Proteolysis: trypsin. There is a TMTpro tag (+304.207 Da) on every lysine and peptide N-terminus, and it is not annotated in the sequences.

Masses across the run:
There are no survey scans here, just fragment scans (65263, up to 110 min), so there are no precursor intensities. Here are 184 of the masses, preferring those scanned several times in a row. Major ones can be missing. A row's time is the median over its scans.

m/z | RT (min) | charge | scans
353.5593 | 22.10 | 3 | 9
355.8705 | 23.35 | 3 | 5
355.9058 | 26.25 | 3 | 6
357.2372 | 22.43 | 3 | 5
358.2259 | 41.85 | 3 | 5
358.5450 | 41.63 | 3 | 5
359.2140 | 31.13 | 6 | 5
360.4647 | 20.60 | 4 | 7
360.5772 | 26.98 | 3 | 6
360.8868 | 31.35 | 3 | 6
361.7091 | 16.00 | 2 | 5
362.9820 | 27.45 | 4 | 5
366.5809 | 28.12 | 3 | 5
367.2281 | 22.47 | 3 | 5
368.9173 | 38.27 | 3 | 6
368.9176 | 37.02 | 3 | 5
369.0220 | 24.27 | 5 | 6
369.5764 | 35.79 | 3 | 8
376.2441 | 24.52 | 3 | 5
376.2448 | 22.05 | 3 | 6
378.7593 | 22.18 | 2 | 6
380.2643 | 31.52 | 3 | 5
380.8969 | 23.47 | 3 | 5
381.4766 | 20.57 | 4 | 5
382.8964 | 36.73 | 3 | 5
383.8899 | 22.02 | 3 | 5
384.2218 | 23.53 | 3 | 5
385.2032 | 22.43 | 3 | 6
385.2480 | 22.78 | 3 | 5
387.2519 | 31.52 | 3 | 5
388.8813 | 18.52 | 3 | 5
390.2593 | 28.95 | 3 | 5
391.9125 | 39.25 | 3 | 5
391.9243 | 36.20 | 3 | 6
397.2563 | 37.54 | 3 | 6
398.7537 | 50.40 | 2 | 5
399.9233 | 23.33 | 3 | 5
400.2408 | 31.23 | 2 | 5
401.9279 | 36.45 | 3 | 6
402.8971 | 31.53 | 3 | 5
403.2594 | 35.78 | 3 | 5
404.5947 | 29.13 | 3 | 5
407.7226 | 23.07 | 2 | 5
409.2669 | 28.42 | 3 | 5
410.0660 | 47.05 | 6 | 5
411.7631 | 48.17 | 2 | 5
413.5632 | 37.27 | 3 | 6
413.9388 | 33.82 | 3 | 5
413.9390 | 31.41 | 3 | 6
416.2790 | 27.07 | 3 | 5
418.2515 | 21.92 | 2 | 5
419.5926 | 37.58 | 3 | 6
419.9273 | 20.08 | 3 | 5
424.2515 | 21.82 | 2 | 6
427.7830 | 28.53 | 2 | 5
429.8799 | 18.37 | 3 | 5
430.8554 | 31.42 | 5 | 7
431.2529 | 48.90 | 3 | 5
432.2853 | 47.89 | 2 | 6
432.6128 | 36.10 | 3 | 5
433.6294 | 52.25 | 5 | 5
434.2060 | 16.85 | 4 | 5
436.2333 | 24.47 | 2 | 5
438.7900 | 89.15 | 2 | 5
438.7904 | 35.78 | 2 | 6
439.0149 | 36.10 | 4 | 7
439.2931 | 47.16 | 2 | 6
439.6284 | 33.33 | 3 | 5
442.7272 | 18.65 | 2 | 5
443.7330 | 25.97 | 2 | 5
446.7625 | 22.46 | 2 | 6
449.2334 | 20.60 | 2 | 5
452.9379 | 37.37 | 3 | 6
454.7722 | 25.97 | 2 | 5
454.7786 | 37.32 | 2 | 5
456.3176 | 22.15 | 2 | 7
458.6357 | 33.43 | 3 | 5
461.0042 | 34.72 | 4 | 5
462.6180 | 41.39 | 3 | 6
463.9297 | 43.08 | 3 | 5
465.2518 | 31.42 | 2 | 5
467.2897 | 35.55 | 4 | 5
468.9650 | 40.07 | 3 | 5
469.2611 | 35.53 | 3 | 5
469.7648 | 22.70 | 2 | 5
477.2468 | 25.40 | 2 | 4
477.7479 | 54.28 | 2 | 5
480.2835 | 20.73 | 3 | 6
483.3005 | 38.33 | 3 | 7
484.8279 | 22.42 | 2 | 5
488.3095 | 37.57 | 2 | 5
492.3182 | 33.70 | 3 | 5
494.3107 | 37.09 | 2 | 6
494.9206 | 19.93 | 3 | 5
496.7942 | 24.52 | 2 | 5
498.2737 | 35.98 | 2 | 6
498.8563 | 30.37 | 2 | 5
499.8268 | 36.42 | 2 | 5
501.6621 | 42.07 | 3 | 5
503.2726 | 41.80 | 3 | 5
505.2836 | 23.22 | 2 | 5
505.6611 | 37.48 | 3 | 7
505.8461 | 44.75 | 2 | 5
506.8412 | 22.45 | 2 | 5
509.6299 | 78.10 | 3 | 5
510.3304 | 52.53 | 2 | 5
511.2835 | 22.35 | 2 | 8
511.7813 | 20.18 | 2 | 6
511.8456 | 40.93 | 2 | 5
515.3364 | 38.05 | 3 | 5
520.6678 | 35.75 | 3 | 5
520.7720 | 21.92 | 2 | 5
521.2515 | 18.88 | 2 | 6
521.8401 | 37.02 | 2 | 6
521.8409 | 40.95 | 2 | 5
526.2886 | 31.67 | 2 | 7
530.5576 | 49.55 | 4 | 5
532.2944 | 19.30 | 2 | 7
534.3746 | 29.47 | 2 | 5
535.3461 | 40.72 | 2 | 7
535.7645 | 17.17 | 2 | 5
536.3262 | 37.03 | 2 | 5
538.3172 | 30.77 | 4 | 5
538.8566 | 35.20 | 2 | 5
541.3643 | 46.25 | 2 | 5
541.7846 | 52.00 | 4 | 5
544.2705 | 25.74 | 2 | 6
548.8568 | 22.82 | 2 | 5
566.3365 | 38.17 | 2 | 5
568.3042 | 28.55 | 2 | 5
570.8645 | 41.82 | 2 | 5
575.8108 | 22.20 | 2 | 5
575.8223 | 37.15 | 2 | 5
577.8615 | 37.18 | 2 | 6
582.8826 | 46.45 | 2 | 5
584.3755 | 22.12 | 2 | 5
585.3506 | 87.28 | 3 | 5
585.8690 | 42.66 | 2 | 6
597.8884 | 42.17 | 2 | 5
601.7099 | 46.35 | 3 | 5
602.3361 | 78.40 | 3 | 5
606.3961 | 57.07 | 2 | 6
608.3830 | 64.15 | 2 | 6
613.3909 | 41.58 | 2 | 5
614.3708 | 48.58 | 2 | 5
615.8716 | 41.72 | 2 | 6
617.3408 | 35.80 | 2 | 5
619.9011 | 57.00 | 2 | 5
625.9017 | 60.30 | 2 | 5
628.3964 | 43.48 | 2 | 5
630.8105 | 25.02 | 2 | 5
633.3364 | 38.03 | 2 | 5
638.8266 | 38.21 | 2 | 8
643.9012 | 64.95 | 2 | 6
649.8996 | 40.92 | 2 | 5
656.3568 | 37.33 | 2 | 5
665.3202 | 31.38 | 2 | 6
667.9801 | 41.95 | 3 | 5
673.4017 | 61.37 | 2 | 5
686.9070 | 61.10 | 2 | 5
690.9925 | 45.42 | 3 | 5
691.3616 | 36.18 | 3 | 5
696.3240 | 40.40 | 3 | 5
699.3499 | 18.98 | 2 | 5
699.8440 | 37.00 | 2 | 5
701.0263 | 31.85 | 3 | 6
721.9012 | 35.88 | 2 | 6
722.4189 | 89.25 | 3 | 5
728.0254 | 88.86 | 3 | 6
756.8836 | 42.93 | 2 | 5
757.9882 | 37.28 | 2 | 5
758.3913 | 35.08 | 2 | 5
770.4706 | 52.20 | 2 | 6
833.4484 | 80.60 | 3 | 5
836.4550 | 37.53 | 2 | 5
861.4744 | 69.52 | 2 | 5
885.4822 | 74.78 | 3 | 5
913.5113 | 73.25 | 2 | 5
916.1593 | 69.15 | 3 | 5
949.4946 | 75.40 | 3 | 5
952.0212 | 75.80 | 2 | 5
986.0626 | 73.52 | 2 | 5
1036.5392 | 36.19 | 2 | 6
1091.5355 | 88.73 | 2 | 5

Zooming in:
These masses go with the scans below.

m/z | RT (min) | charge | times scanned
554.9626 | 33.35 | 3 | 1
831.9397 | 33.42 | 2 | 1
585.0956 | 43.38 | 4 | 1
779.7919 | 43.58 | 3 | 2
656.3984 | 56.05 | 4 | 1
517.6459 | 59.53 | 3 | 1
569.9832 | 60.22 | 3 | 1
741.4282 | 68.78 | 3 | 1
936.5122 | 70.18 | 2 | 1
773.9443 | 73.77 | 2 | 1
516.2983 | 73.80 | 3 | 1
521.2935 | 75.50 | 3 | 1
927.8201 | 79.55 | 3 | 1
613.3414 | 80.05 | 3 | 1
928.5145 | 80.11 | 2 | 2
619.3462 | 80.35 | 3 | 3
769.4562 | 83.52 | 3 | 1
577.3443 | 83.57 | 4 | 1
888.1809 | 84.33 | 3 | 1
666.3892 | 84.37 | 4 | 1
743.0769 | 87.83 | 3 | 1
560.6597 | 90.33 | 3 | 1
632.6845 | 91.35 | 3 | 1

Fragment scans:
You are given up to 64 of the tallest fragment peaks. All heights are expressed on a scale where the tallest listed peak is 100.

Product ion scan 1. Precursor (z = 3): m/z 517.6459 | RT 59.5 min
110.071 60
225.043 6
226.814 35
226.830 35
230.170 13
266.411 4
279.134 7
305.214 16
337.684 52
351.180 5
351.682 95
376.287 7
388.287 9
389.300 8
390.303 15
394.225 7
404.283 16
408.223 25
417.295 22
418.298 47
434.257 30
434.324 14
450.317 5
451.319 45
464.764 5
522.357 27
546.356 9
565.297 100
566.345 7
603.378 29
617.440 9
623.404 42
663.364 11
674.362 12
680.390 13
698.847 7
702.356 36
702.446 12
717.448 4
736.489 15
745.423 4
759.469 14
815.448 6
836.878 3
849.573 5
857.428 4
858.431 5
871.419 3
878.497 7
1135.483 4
Sequences that fit:
- EMHLLTAK (firm)
What each peak is: {"y1 +K": 451.32, "y2 +A": 522.36, "y3 +T": 623.40, "y4 +L": 736.49, "y5 +L": 849.57, "b1 +E": 434.26, "b2 +M": 565.30, "b3 +H": 702.36, "b3^2": 351.68, "b4^2 +L": 408.22, "b5^2 +L": 464.76, "a3": 674.36, "imm H": 110.07, "intact tag": 305.21}

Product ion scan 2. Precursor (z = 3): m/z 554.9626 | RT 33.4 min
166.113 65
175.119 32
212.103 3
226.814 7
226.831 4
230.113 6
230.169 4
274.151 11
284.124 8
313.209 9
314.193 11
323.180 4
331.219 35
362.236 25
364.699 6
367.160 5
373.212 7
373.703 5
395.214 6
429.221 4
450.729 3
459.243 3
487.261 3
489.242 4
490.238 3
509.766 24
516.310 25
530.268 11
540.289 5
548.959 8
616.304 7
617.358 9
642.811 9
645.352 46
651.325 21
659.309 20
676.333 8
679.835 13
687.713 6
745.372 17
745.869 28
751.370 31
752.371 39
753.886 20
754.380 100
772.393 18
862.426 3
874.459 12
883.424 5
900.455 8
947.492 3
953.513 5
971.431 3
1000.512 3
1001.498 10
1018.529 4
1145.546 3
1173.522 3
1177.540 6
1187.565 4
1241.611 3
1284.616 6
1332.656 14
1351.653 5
Sequences that fit:
- GPGETQLETDRR (firm)
What each peak is: {"y1 +R": 175.12, "y2 +R": 331.22, "y2^2": 166.11, "y4^2 +TD": 274.15, "y5 +E": 676.33, "y6^2 +L": 395.21, "y7^2 +Q": 459.24, "y8 +T": 1018.53, "y8^2": 509.77, "y11^2 +PGE": 651.33, "b1 +G": 362.24, "b3 +PG": 516.31, "b4 +E": 645.35, "b6 +TQ": 874.46, "b10": 1332.66, "y2-H2O": 313.21, "y2-NH3": 314.19, "y3-NH3": 429.22, "y4-NH3": 530.27, "y5-NH3": 659.31, "y6-NH3": 772.39, "y7-NH3": 900.46, "y7-NH3^2": 450.73, "y8-H2O": 1000.51, "y8-NH3": 1001.50, "y10-NH3": 1187.57, "y11-NH3": 1284.62, "y11-NH3^2": 642.81, "a4": 617.36, "precursor-H2O^3": 548.96, "internal TQ-H2O": 212.10, "internal TQ": 230.11, "internal PGE": 284.12}

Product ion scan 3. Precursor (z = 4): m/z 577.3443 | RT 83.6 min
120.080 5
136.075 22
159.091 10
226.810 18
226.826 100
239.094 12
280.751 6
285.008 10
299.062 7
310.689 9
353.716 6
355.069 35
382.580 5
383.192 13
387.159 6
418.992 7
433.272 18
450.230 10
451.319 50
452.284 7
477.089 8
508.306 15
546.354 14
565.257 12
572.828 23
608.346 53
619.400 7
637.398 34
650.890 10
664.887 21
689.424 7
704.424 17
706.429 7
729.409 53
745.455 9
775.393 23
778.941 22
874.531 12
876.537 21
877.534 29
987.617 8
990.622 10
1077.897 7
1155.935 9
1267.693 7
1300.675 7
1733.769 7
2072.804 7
Sequences that fit:
- KYDEAIEVLWK (firm)
What each peak is: {"y1 +K": 451.32, "y2 +W": 637.40, "b3^2 +KYD": 508.31, "b4^2 +E": 572.83, "b5^2 +A": 608.35, "b6^2 +I": 664.89, "b7^2 +E": 729.41, "b8^2 +V": 778.94, "y2-NH3^2": 310.69, "a3": 987.62, "imm Y": 136.08, "imm W": 159.09}

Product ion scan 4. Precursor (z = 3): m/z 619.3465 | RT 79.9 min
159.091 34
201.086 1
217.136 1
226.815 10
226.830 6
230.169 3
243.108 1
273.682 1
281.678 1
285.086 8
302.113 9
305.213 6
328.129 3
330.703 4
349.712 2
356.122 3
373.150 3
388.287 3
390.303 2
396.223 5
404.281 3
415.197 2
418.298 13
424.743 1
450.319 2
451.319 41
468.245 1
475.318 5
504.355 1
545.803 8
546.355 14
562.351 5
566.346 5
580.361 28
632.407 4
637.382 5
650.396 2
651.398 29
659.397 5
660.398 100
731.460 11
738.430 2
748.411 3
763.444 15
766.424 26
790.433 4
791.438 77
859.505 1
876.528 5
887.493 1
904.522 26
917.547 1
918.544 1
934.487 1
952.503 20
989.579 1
Sequences that fit:
- IGANMIWDAEK (firm)
What each peak is: {"y1 +K": 451.32, "y2 +E": 580.36, "y3 +A": 651.40, "y4 +D": 766.42, "y5 +W": 952.50, "b1 +I": 418.30, "b2 +G": 475.32, "b3 +A": 546.36, "b4 +N": 660.40, "b5 +M": 791.44, "b6 +I": 904.52, "y2-H2O": 562.35, "y2-H2O^2": 281.68, "y4-H2O": 748.41, "y5-H2O": 934.49, "y5-NH3^2": 468.25, "b6-NH3": 887.49, "a1": 390.30, "a4": 632.41, "a5": 763.44, "a6": 876.53, "internal AE": 201.09, "internal GAN": 243.11, "internal WD": 302.11, "internal WDA": 373.15, "internal IWD": 415.20, "imm W": 159.09, "intact tag": 305.21}

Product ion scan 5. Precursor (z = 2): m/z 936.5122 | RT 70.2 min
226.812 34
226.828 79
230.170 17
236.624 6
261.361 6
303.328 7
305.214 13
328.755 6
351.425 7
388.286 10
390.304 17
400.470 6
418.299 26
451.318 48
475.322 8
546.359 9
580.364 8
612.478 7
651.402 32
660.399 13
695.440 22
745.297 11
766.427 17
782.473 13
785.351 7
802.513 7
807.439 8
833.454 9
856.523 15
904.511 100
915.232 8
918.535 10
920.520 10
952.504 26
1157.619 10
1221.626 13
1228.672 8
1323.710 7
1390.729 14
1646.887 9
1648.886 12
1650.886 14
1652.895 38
Against scan 4, the neutral mass is about 15.99 Da heavier. Shared peaks include scan 4's b2, b3, b4, y1, y2, y3, y4 and y5. Shifted by that mass: that scan's b5 to 807.44, b6 to 920.52.
Sequences that fit:
- IGANM[Oxidation]IWDAEK (firm)
What each peak is: {"y1 +K": 451.32, "y2 +E": 580.36, "y3 +A": 651.40, "y4 +D": 766.43, "y5 +W": 952.50, "b1 +I": 418.30, "b2 +G": 475.32, "b3 +A": 546.36, "b4 +N": 660.40, "b5 +M[Oxidation]": 807.44, "b6 +I": 920.52, "b8 +WD": 1221.63, "y10-CH4SO": 1390.73, "b6-CH4SO": 856.52, "b9-CH4SO": 1228.67, "a1": 390.30, "precursor-CH4SO^2": 904.51, "intact tag": 305.21}

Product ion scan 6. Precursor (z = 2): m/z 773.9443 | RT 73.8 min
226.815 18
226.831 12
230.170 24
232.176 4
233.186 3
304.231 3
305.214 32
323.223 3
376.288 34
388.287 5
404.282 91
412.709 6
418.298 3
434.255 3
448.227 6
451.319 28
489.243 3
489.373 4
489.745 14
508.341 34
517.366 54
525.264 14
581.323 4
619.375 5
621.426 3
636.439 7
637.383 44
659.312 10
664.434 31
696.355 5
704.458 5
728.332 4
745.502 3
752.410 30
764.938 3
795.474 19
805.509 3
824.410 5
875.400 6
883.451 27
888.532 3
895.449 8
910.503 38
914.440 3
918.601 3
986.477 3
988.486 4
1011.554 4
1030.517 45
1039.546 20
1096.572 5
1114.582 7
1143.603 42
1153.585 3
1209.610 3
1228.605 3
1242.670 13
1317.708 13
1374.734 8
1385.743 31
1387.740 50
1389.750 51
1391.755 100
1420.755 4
Sequences that fit:
- VIFMDEGK (firm)
What each peak is: {"y1 +K": 451.32, "y2 +G": 508.34, "y3 +E": 637.38, "y4 +D": 752.41, "y5 +M": 883.45, "y6 +F": 1030.52, "y7 +I": 1143.60, "b1 +V": 404.28, "b2 +I": 517.37, "b3 +F": 664.43, "b4 +M": 795.47, "b5 +D": 910.50, "b6 +E": 1039.55, "b7 +G": 1096.57, "y3-H2O": 619.38, "a1": 376.29, "a2": 489.37, "a3": 636.44, "a6": 1011.55, "precursor-H2O^2": 764.94, "intact tag": 305.21}

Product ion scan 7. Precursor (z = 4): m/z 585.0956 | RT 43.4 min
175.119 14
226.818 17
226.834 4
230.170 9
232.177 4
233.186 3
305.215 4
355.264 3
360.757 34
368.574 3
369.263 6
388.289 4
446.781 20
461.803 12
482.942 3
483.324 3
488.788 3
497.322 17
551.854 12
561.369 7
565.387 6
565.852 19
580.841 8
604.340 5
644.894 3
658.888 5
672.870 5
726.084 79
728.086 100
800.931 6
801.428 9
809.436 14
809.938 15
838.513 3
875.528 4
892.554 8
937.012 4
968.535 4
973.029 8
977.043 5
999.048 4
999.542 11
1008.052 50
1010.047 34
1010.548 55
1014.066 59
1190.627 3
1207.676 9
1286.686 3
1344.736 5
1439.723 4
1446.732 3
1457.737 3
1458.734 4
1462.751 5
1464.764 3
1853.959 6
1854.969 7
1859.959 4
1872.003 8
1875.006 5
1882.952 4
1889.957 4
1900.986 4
Sequences that fit:
- KGQAHWEGDIKR (firm)
What each peak is: {"y1 +R": 175.12, "y3^2 +IK": 360.76, "y5 +GD": 892.55, "y5^2": 446.78, "y7 +WE": 1207.68, "y7^2": 604.34, "y8 +H": 1344.74, "y8^2": 672.87, "y11^2 +GQA": 800.93, "b1^2 +K": 369.26, "b3^2 +GQ": 461.80, "b4^2 +A": 497.32, "b5^2 +H": 565.85, "b6^2 +W": 658.89, "b9^2 +EGD": 809.44, "y5-NH3": 875.53, "precursor-NH3^4": 580.84, "intact tag": 305.22, "y11^2 isotope": 801.43, "b9^2 isotope": 809.94}

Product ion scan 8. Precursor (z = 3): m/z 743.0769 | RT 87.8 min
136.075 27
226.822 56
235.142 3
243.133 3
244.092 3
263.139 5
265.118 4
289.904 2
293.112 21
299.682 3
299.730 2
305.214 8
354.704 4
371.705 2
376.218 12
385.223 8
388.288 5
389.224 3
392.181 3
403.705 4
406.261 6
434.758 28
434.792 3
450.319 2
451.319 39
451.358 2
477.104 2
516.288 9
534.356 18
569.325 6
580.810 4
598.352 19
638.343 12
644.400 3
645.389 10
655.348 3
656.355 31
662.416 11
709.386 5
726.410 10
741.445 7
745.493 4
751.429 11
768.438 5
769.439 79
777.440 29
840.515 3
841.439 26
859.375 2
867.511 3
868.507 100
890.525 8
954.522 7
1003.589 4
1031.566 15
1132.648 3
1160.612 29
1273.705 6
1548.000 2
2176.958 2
Sequences that fit:
- TYSIVYELIDQM[Oxidation]K (firm)
What each peak is: {"y1 +K": 451.32, "y2 +M[Oxidation]": 598.35, "y2^2": 299.68, "y3 +Q": 726.41, "y4 +D": 841.44, "y5 +I": 954.52, "b1 +T": 406.26, "b2 +Y": 569.33, "b3 +S": 656.36, "b4 +I": 769.44, "b5 +V": 868.51, "b6 +Y": 1031.57, "b7 +E": 1160.61, "b8 +L": 1273.71, "y2-CH4SO": 534.36, "y3-CH4SO": 662.42, "y3-NH3": 709.39, "y4-CH4SO": 777.44, "y5-CH4SO": 890.53, "y7-CH4SO": 1132.65, "b3-H2O": 638.34, "b4-H2O": 751.43, "a4": 741.45, "a5": 840.52, "internal VY-CO": 235.14, "internal EL": 243.13, "internal DQ": 244.09, "internal VY": 263.14, "internal YE-CO": 265.12, "internal YE": 293.11, "internal VYE": 392.18, "imm Y": 136.08, "intact tag": 305.21}

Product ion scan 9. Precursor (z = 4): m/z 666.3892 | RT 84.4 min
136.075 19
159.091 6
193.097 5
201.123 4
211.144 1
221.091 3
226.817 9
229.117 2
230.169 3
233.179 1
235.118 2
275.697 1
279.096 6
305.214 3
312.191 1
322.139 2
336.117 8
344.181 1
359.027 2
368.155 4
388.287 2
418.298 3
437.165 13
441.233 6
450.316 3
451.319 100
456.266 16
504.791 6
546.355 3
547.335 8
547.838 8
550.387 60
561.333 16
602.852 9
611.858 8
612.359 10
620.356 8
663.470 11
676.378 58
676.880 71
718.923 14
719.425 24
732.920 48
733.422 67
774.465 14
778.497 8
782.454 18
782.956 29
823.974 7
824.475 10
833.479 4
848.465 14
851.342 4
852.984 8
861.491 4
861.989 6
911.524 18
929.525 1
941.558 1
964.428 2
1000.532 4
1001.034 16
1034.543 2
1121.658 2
Sequences that fit:
- LQVEHPITEIVTGYDLVK (firm)
What each peak is: {"y1 +K": 451.32, "y2 +V": 550.39, "y2^2": 275.70, "y3 +L": 663.47, "y4 +D": 778.50, "y5 +Y": 941.56, "b1 +L": 418.30, "b2 +Q": 546.36, "b4 +VE": 774.47, "b5 +H": 911.52, "b5^2": 456.27, "b6^2 +P": 504.79, "b7 +I": 1121.66, "b7^2": 561.33, "b8^2 +T": 611.86, "b9^2 +E": 676.38, "b10^2 +I": 732.92, "b11^2 +V": 782.45, "b13^2 +TG": 861.49, "b15^2 +YD": 1000.53, "y15-NH3^2": 1001.03, "b8-H2O^2": 602.85, "b12-H2O^2": 823.97, "internal GY-CO": 193.10, "internal VT": 201.12, "internal PI": 211.14, "internal GY": 221.09, "internal VE": 229.12, "internal HP": 235.12, "internal YD": 279.10, "internal PIT": 312.19, "internal TGY": 322.14, "internal GYD": 336.12, "internal ITE": 344.18, "internal TGYD": 437.17, "internal PITE": 441.23, "imm Y": 136.08, "intact tag": 305.21, "b8^2 isotope": 612.36, "b9^2 isotope": 676.88, "b10^2 isotope": 733.42, "b11^2 isotope": 782.96, "b12-H2O^2 isotope": 824.48, "b13^2 isotope": 861.99}

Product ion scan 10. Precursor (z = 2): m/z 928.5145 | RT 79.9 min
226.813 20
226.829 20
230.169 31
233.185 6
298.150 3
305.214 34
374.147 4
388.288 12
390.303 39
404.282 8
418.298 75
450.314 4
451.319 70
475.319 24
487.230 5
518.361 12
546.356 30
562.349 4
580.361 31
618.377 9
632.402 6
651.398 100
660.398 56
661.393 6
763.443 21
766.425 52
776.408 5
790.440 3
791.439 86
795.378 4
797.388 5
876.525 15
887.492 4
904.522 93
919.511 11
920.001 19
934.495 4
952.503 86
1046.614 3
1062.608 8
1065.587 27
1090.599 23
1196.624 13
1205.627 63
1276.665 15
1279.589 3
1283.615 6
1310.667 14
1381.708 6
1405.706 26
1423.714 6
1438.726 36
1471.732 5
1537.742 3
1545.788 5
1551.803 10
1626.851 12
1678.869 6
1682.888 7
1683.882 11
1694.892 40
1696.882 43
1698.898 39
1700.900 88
Same neutral mass as scan 4, at another charge and at about the same time. Shared peaks include that scan's b4, b5, b6, y1, y2, y3, y4 and y5.
Sequences that fit:
- IGANMIWDAEK (firm)
What each peak is: {"y1 +K": 451.32, "y2 +E": 580.36, "y3 +A": 651.40, "y4 +D": 766.43, "y5 +W": 952.50, "y6 +I": 1065.59, "y7 +M": 1196.62, "y8 +N": 1310.67, "y9 +A": 1381.71, "y10 +G": 1438.73, "b1 +I": 418.30, "b2 +G": 475.32, "b3 +A": 546.36, "b4 +N": 660.40, "b5 +M": 791.44, "b6 +I": 904.52, "b7 +W": 1090.60, "b8 +D": 1205.63, "b9 +A": 1276.67, "b10 +E": 1405.71, "y2-H2O": 562.35, "y5-H2O": 934.50, "b6-NH3": 887.49, "a1": 390.30, "a3": 518.36, "a4": 632.40, "a5": 763.44, "a6": 876.53, "a7": 1062.61, "precursor-H2O^2": 919.51, "precursor-NH3^2": 920.00, "internal GANM": 374.15, "intact tag": 305.21}

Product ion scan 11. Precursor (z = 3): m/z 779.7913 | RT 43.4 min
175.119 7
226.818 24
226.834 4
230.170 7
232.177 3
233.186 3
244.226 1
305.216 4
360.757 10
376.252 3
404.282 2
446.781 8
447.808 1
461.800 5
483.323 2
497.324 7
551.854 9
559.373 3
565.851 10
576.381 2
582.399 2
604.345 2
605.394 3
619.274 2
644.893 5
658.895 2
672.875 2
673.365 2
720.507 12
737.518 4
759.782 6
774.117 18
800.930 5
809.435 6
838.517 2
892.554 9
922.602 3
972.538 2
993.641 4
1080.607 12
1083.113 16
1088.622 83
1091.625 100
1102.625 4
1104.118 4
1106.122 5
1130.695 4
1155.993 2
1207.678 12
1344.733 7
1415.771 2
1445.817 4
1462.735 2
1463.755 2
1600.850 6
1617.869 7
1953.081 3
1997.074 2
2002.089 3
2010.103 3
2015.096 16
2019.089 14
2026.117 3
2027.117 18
The same neutral mass as scan 7, at another charge and at about the same time. Shared peaks include scan 7's y3^2, y5, y5^2, y7, y7^2, y8, y8^2 and y11^2.
Sequences that fit:
- KGQAHWEGDIKR (firm)
What each peak is: {"y1 +R": 175.12, "y3 +IK": 720.51, "y3^2": 360.76, "y5 +GD": 892.55, "y5^2": 446.78, "y7 +WE": 1207.68, "y7^2": 604.35, "y8 +H": 1344.73, "y8^2": 672.88, "y9 +A": 1415.77, "y11 +GQ": 1600.85, "y11^2": 800.93, "b1 +K": 737.52, "b3 +GQ": 922.60, "b3^2": 461.80, "b4 +A": 993.64, "b4^2": 497.32, "b5 +H": 1130.70, "b5^2": 565.85, "b6^2 +W": 658.90, "b7 +E": 1445.82, "b9 +GD": 1617.87, "b9^2": 809.44, "precursor-NH3^3": 774.12, "intact tag": 305.22}

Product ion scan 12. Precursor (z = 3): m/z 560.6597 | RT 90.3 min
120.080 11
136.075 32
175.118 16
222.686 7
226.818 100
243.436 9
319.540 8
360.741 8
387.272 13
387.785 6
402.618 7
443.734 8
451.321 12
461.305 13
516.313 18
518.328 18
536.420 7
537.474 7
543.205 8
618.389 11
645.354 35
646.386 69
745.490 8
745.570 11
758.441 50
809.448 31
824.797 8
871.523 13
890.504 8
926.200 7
Sequences that fit:
- GVGQYLLEEVLR (firm)
What each peak is: {"y1 +R": 175.12, "y3 +VL": 387.27, "y4 +E": 516.31, "y5 +E": 645.35, "y6 +L": 758.44, "y7 +L": 871.52, "b2 +GV": 461.31, "b3 +G": 518.33, "b4 +Q": 646.39, "b5 +Y": 809.45, "a4": 618.39, "imm Y": 136.08}

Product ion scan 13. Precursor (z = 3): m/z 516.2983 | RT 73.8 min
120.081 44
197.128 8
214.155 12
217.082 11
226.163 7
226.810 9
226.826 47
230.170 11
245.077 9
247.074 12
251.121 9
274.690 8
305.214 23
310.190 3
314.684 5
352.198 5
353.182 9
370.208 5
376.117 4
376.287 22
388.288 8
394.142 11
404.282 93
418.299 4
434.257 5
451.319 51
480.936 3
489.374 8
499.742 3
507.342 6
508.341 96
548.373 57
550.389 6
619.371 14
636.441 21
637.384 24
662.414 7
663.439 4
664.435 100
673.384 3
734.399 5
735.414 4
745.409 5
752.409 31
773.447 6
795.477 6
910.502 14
The same neutral mass as scan 6, at another charge and at about the same time. Shared peaks include that scan's b1, b3, b4, b5, y1, y2, y3 and y4.
Sequences that fit:
- VIFMDEGK (firm)
What each peak is: {"y1 +K": 451.32, "y1^2": 226.16, "y2 +G": 508.34, "y3 +E": 637.38, "y4 +D": 752.41, "b1 +V": 404.28, "b3 +IF": 664.44, "b4 +M": 795.48, "b5 +D": 910.50, "y3-H2O": 619.37, "y3-H2O^2": 310.19, "y4-H2O": 734.40, "a1": 376.29, "a2": 489.37, "a3": 636.44, "internal DE-CO": 217.08, "internal DE": 245.08, "internal MD": 247.07, "internal MDE": 376.12, "internal FMD": 394.14, "imm F": 120.08, "intact tag": 305.21}

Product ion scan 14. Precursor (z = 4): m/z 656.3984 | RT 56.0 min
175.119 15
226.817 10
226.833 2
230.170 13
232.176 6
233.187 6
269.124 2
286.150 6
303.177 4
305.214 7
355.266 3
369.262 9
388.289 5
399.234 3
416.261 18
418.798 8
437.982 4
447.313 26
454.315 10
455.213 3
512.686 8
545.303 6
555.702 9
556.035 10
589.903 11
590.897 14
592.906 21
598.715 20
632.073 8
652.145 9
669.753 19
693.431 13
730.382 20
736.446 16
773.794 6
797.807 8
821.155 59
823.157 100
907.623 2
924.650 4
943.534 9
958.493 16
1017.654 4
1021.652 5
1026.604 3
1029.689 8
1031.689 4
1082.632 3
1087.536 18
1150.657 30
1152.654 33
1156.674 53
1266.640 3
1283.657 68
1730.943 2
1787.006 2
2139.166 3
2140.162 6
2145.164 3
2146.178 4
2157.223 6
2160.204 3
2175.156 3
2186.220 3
Sequences that fit:
- KVAKPVEEVNAEIQR (firm)
What each peak is: {"y1 +R": 175.12, "y2 +Q": 303.18, "y3 +I": 416.26, "y4 +E": 545.30, "y6 +NA": 730.38, "y8 +EV": 958.49, "y9 +E": 1087.54, "y11 +PV": 1283.66, "y13 +AK": 1787.01, "y14^2 +V": 943.53, "b1^2 +K": 369.26, "b2^2 +V": 418.80, "b3 +A": 907.62, "b3^2": 454.32, "b4^3 +K": 447.31, "b6^3 +PV": 512.69, "b7^3 +E": 555.70, "b8^3 +E": 598.72, "b10^3 +VN": 669.75, "b11^3 +A": 693.43, "b12^3 +E": 736.45, "y2-NH3": 286.15, "y3-NH3": 399.23, "y11-NH3": 1266.64, "precursor-NH3^4": 652.15, "internal PVEE": 455.21, "intact tag": 305.21, "b7^3 isotope": 556.04}

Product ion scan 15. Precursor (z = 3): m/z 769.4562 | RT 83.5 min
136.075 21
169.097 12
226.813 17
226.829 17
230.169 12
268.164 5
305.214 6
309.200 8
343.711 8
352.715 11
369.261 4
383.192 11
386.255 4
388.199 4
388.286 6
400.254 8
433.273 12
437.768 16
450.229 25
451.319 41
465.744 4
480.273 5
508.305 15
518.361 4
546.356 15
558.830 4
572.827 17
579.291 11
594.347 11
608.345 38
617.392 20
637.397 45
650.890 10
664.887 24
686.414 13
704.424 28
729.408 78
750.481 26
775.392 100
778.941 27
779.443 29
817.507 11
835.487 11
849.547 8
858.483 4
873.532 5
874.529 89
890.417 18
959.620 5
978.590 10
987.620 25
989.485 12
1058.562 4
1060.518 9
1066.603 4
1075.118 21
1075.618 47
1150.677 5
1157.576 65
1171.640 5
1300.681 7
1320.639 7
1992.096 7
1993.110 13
The same neutral mass as scan 3, in a different charge state and at about the same time. The peaks in common include that scan's b3^2, b4^2, b5^2, b6^2, b7^2, b8^2, y1 and y2.
Sequences that fit:
- KYDEAIEVLWK (firm)
What each peak is: {"y1 +K": 451.32, "y2 +W": 637.40, "y3 +L": 750.48, "y4 +V": 849.55, "y5 +E": 978.59, "b1^2 +K": 369.26, "b3^2 +YD": 508.31, "b4^2 +E": 572.83, "b5^2 +A": 608.35, "b6^2 +I": 664.89, "b7^2 +E": 729.41, "b8^2 +V": 778.94, "b9^2 +L": 835.49, "imm Y": 136.08, "intact tag": 305.21, "b8^2 isotope": 779.44}
Further peaks fit a co-eluting peptide: QIASLGIYPAVDPLDSTSR, charge 3, m/z 769.75; its peaks: y4 450.23, b2 546.36, b3 617.39, b4 704.42, y7 775.39, b5 817.51, b6 874.53, y8 890.42, y9 989.49, y10 1060.52, b8 1150.68, y11 1157.58, y12 1320.64

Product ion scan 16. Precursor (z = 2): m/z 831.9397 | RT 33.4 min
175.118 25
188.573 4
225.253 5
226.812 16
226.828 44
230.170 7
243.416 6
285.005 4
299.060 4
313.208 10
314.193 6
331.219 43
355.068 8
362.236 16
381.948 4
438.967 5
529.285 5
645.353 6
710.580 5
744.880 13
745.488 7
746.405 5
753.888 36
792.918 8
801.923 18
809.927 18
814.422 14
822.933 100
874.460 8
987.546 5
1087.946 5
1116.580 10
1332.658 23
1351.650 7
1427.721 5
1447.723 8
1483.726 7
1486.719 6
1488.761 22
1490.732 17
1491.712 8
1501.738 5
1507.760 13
The same neutral mass as scan 2, in a different charge state and at about the same time. Shared peaks include that scan's b1, b4, b6, b10, y1 and y2.
Sequences that fit:
- GPGETQLETDRR (firm)
What each peak is: {"y1 +R": 175.12, "y2 +R": 331.22, "b1 +G": 362.24, "b4 +PGE": 645.35, "b5 +T": 746.41, "b6 +Q": 874.46, "b7 +L": 987.55, "b8 +E": 1116.58, "b10 +TD": 1332.66, "b11 +R": 1488.76, "b11^2": 744.88, "y2-H2O": 313.21, "y2-NH3": 314.19, "y4-H2O": 529.29, "precursor-H2O^2": 822.93}

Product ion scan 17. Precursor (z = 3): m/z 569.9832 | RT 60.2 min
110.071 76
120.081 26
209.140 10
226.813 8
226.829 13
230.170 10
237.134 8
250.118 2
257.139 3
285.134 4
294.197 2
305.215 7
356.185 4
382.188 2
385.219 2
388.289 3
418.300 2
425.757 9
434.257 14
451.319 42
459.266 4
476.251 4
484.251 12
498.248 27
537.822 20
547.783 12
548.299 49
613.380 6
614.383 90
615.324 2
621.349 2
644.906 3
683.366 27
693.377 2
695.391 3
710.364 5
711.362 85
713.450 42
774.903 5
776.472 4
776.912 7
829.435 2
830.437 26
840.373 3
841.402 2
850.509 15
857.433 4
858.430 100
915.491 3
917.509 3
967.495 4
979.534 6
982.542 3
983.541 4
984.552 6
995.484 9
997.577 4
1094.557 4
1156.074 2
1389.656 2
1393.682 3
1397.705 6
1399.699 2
Sequences that fit:
- ENYFHVYK (firm)
What each peak is: {"y1 +K": 451.32, "y2 +Y": 614.38, "y3 +V": 713.45, "y4 +H": 850.51, "y4^2": 425.76, "y5 +F": 997.58, "b1 +E": 434.26, "b2 +N": 548.30, "b3 +Y": 711.36, "b4 +F": 858.43, "b5 +H": 995.48, "b5^2": 498.25, "b6 +V": 1094.56, "b6^2": 547.78, "b4-NH3": 841.40, "a3": 683.37, "a4": 830.44, "a5": 967.50, "internal HV-CO": 209.14, "internal HV": 237.13, "internal FH-CO": 257.14, "internal FH": 285.13, "imm H": 110.07, "imm F": 120.08, "intact tag": 305.22}

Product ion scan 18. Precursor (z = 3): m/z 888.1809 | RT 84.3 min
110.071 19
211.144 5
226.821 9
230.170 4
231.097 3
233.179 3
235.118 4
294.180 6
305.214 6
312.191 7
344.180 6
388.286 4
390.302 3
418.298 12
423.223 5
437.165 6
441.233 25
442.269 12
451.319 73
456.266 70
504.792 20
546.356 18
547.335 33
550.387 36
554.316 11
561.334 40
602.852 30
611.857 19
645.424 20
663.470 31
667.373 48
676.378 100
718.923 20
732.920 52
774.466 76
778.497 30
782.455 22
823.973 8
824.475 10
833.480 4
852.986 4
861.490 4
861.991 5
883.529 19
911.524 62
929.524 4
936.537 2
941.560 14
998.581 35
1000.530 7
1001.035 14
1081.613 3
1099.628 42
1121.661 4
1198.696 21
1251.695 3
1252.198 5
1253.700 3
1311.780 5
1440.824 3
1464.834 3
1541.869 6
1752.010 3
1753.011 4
The same neutral mass as scan 9, in a different charge state and at about the same time. Shared peaks include scan 9's b11^2, b13^2, b15^2, y1, y2, y3, y4 and y5.
Sequences that fit:
- LQVEHPITEIVTGYDLVK (firm)
What each peak is: {"y1 +K": 451.32, "y2 +V": 550.39, "y3 +L": 663.47, "y4 +D": 778.50, "y5 +Y": 941.56, "y6 +G": 998.58, "y7 +T": 1099.63, "y8 +V": 1198.70, "y9 +I": 1311.78, "y10 +E": 1440.82, "y11 +T": 1541.87, "y13 +PI": 1752.01, "b1 +L": 418.30, "b2 +Q": 546.36, "b3 +V": 645.42, "b4 +E": 774.47, "b5 +H": 911.52, "b5^2": 456.27, "b6^2 +P": 504.79, "b7 +I": 1121.66, "b7^2": 561.33, "b8^2 +T": 611.86, "b9^2 +E": 676.38, "b10 +I": 1464.83, "b10^2": 732.92, "b11^2 +V": 782.46, "b13^2 +TG": 861.49, "b15^2 +YD": 1000.53, "y7-H2O": 1081.61, "y15-NH3^2": 1001.04, "b8-H2O^2": 602.85, "b9-H2O^2": 667.37, "b12-H2O^2": 823.97, "a1": 390.30, "a5": 883.53, "internal PI": 211.14, "internal TE": 231.10, "internal HP": 235.12, "internal PIT-H2O": 294.18, "internal PIT": 312.19, "internal ITE": 344.18, "internal TGYD": 437.17, "internal PITE": 441.23, "internal PITEI": 554.32, "imm H": 110.07, "intact tag": 305.21, "b12-H2O^2 isotope": 824.48, "b13^2 isotope": 861.99, "y13 isotope": 1753.01}

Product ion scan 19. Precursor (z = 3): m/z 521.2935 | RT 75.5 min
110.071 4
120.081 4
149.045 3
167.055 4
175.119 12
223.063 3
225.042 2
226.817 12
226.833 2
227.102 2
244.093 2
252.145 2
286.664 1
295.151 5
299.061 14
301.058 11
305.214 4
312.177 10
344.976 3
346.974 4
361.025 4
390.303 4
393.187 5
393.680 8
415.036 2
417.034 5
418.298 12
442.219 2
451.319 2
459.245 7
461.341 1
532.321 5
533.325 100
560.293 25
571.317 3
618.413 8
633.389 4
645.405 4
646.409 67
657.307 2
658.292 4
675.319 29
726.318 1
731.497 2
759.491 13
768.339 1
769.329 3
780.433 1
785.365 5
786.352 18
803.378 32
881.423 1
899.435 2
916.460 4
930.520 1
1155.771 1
Sequences that fit:
- IDLLQDTFHR (firm)
What each peak is: {"y1 +R": 175.12, "y2 +H": 312.18, "y3 +F": 459.25, "y4 +T": 560.29, "y5 +D": 675.32, "y6 +Q": 803.38, "y7 +L": 916.46, "b1 +I": 418.30, "b2 +D": 533.33, "b3 +L": 646.41, "b4 +L": 759.49, "y2-NH3": 295.15, "y3-NH3": 442.22, "y5-H2O": 657.31, "y5-NH3": 658.29, "y6-H2O": 785.37, "y6-NH3": 786.35, "y6-H2O^2": 393.19, "y6-NH3^2": 393.68, "y7-NH3": 899.44, "a1": 390.30, "a3": 618.41, "a4": 731.50, "internal QD": 244.09, "imm H": 110.07, "imm F": 120.08, "intact tag": 305.21}

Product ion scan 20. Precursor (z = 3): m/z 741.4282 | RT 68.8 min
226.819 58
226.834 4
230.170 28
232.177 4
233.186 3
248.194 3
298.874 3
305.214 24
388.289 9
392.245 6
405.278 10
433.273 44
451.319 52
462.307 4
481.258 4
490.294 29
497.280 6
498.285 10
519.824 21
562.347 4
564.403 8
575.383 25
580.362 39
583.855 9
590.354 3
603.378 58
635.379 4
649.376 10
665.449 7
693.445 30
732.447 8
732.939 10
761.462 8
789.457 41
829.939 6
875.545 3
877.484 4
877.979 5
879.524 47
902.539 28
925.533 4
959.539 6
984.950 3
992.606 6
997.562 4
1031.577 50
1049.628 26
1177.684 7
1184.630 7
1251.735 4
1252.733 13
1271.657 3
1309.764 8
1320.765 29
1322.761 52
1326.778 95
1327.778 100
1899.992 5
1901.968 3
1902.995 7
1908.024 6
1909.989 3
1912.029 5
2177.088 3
Sequences that fit:
- SVKDQMMETLK (good)
What each peak is: {"y1 +K": 451.32, "y2 +L": 564.40, "y3 +T": 665.45, "y5 +ME": 925.53, "y7 +QM": 1184.63, "b1 +S": 392.25, "b3^2 +VK": 462.31, "b4^2 +D": 519.82, "b5^2 +Q": 583.86, "b6^2 +M": 649.38, "b9^2 +MET": 829.94, "b10-H2O^2": 877.48, "intact tag": 305.21, "b10-H2O^2 isotope": 877.98}
Further peaks fit a co-eluting peptide: QGIWIEK, charge 2, m/z 741.45; its peaks: b2 490.29, y2 580.36, b3 603.38, y3 693.45, b4 789.46, y4 879.52, b5 902.54, y5 992.61, b6 1031.58, y6 1049.63

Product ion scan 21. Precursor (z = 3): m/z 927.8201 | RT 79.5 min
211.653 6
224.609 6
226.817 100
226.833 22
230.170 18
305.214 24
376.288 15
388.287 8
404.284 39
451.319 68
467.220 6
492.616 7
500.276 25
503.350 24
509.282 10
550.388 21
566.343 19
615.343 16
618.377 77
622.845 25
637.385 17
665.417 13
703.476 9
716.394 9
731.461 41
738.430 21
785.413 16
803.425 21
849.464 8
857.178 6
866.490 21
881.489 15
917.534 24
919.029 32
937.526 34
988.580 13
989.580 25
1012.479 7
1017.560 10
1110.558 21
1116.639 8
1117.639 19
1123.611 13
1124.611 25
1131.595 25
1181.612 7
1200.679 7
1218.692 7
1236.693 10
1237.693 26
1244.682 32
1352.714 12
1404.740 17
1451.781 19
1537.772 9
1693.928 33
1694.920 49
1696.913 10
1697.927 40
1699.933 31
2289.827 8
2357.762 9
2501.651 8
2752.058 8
Sequences that fit:
- YFTSLTNLPASTAGGN[Deamidated]SEDVK (good)
What each peak is: {"y1 +K": 451.32, "y2 +V": 550.39, "y3 +D": 665.42, "y5 +SE": 881.49, "y8 +GGN[Deamidated]": 1110.56, "y13": 1537.77, "b2 +YF": 615.34, "b3 +T": 716.39, "b4 +S": 803.43, "b6 +LT": 1017.56, "b7 +N": 1131.60, "b8 +L": 1244.68, "b4-H2O": 785.41, "intact tag": 305.21}

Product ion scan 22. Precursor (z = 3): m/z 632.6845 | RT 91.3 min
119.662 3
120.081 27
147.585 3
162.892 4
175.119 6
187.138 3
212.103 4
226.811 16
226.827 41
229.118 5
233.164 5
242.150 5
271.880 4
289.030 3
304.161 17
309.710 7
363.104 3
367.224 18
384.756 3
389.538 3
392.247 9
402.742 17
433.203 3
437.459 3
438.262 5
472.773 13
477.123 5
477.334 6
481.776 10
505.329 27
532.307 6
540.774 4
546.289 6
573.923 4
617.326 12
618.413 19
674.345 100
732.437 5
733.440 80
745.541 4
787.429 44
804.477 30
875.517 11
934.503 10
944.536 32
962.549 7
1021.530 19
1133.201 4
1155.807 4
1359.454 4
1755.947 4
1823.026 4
Sequences that fit:
- SLLDAASFIGAIEER (firm)
What each peak is: {"y1 +R": 175.12, "y2 +E": 304.16, "y3 +E": 433.20, "y4 +I": 546.29, "y5 +A": 617.33, "y6 +G": 674.35, "y7 +I": 787.43, "y8 +F": 934.50, "y9 +S": 1021.53, "b1 +S": 392.25, "b2 +L": 505.33, "b3 +L": 618.41, "b4 +D": 733.44, "b5 +A": 804.48, "b6 +A": 875.52, "b7 +S": 962.55, "b7-H2O": 944.54, "a2": 477.33, "internal LD": 229.12, "internal IGA": 242.15, "imm F": 120.08}

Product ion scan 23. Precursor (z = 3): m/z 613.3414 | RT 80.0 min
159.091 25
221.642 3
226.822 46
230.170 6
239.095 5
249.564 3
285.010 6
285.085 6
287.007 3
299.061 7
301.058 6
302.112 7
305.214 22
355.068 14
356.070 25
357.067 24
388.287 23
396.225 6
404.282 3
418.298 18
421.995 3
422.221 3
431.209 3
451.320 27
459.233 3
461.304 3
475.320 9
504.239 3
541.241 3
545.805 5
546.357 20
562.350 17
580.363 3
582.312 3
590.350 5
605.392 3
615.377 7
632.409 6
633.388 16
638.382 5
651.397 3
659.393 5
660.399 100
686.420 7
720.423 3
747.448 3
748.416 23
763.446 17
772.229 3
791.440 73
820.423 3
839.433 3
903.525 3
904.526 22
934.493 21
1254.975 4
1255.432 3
Sequences that fit: unidentified

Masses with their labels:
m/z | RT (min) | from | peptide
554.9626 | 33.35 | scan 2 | GPGETQLETDRR
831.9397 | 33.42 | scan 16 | GPGETQLETDRR
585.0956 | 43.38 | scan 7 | KGQAHWEGDIKR
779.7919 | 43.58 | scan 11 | KGQAHWEGDIKR
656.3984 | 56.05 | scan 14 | KVAKPVEEVNAEIQR
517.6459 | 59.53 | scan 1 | EMHLLTAK
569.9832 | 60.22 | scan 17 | ENYFHVYK
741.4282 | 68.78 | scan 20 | SVKDQMMETLK
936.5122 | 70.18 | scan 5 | IGANM[Oxidation]IWDAEK
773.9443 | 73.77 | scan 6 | VIFMDEGK
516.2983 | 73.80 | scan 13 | VIFMDEGK
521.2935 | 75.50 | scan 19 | IDLLQDTFHR
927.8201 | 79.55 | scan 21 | YFTSLTNLPASTAGGN[Deamidated]SEDVK
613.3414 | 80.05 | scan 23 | unlabelled
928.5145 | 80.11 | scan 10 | IGANMIWDAEK
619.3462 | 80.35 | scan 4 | IGANMIWDAEK
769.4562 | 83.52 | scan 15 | KYDEAIEVLWK
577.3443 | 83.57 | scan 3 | KYDEAIEVLWK
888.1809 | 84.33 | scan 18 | LQVEHPITEIVTGYDLVK
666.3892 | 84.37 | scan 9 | LQVEHPITEIVTGYDLVK
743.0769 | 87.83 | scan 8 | TYSIVYELIDQM[Oxidation]K
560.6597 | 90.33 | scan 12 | GVGQYLLEEVLR
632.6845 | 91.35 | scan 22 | SLLDAASFIGAIEER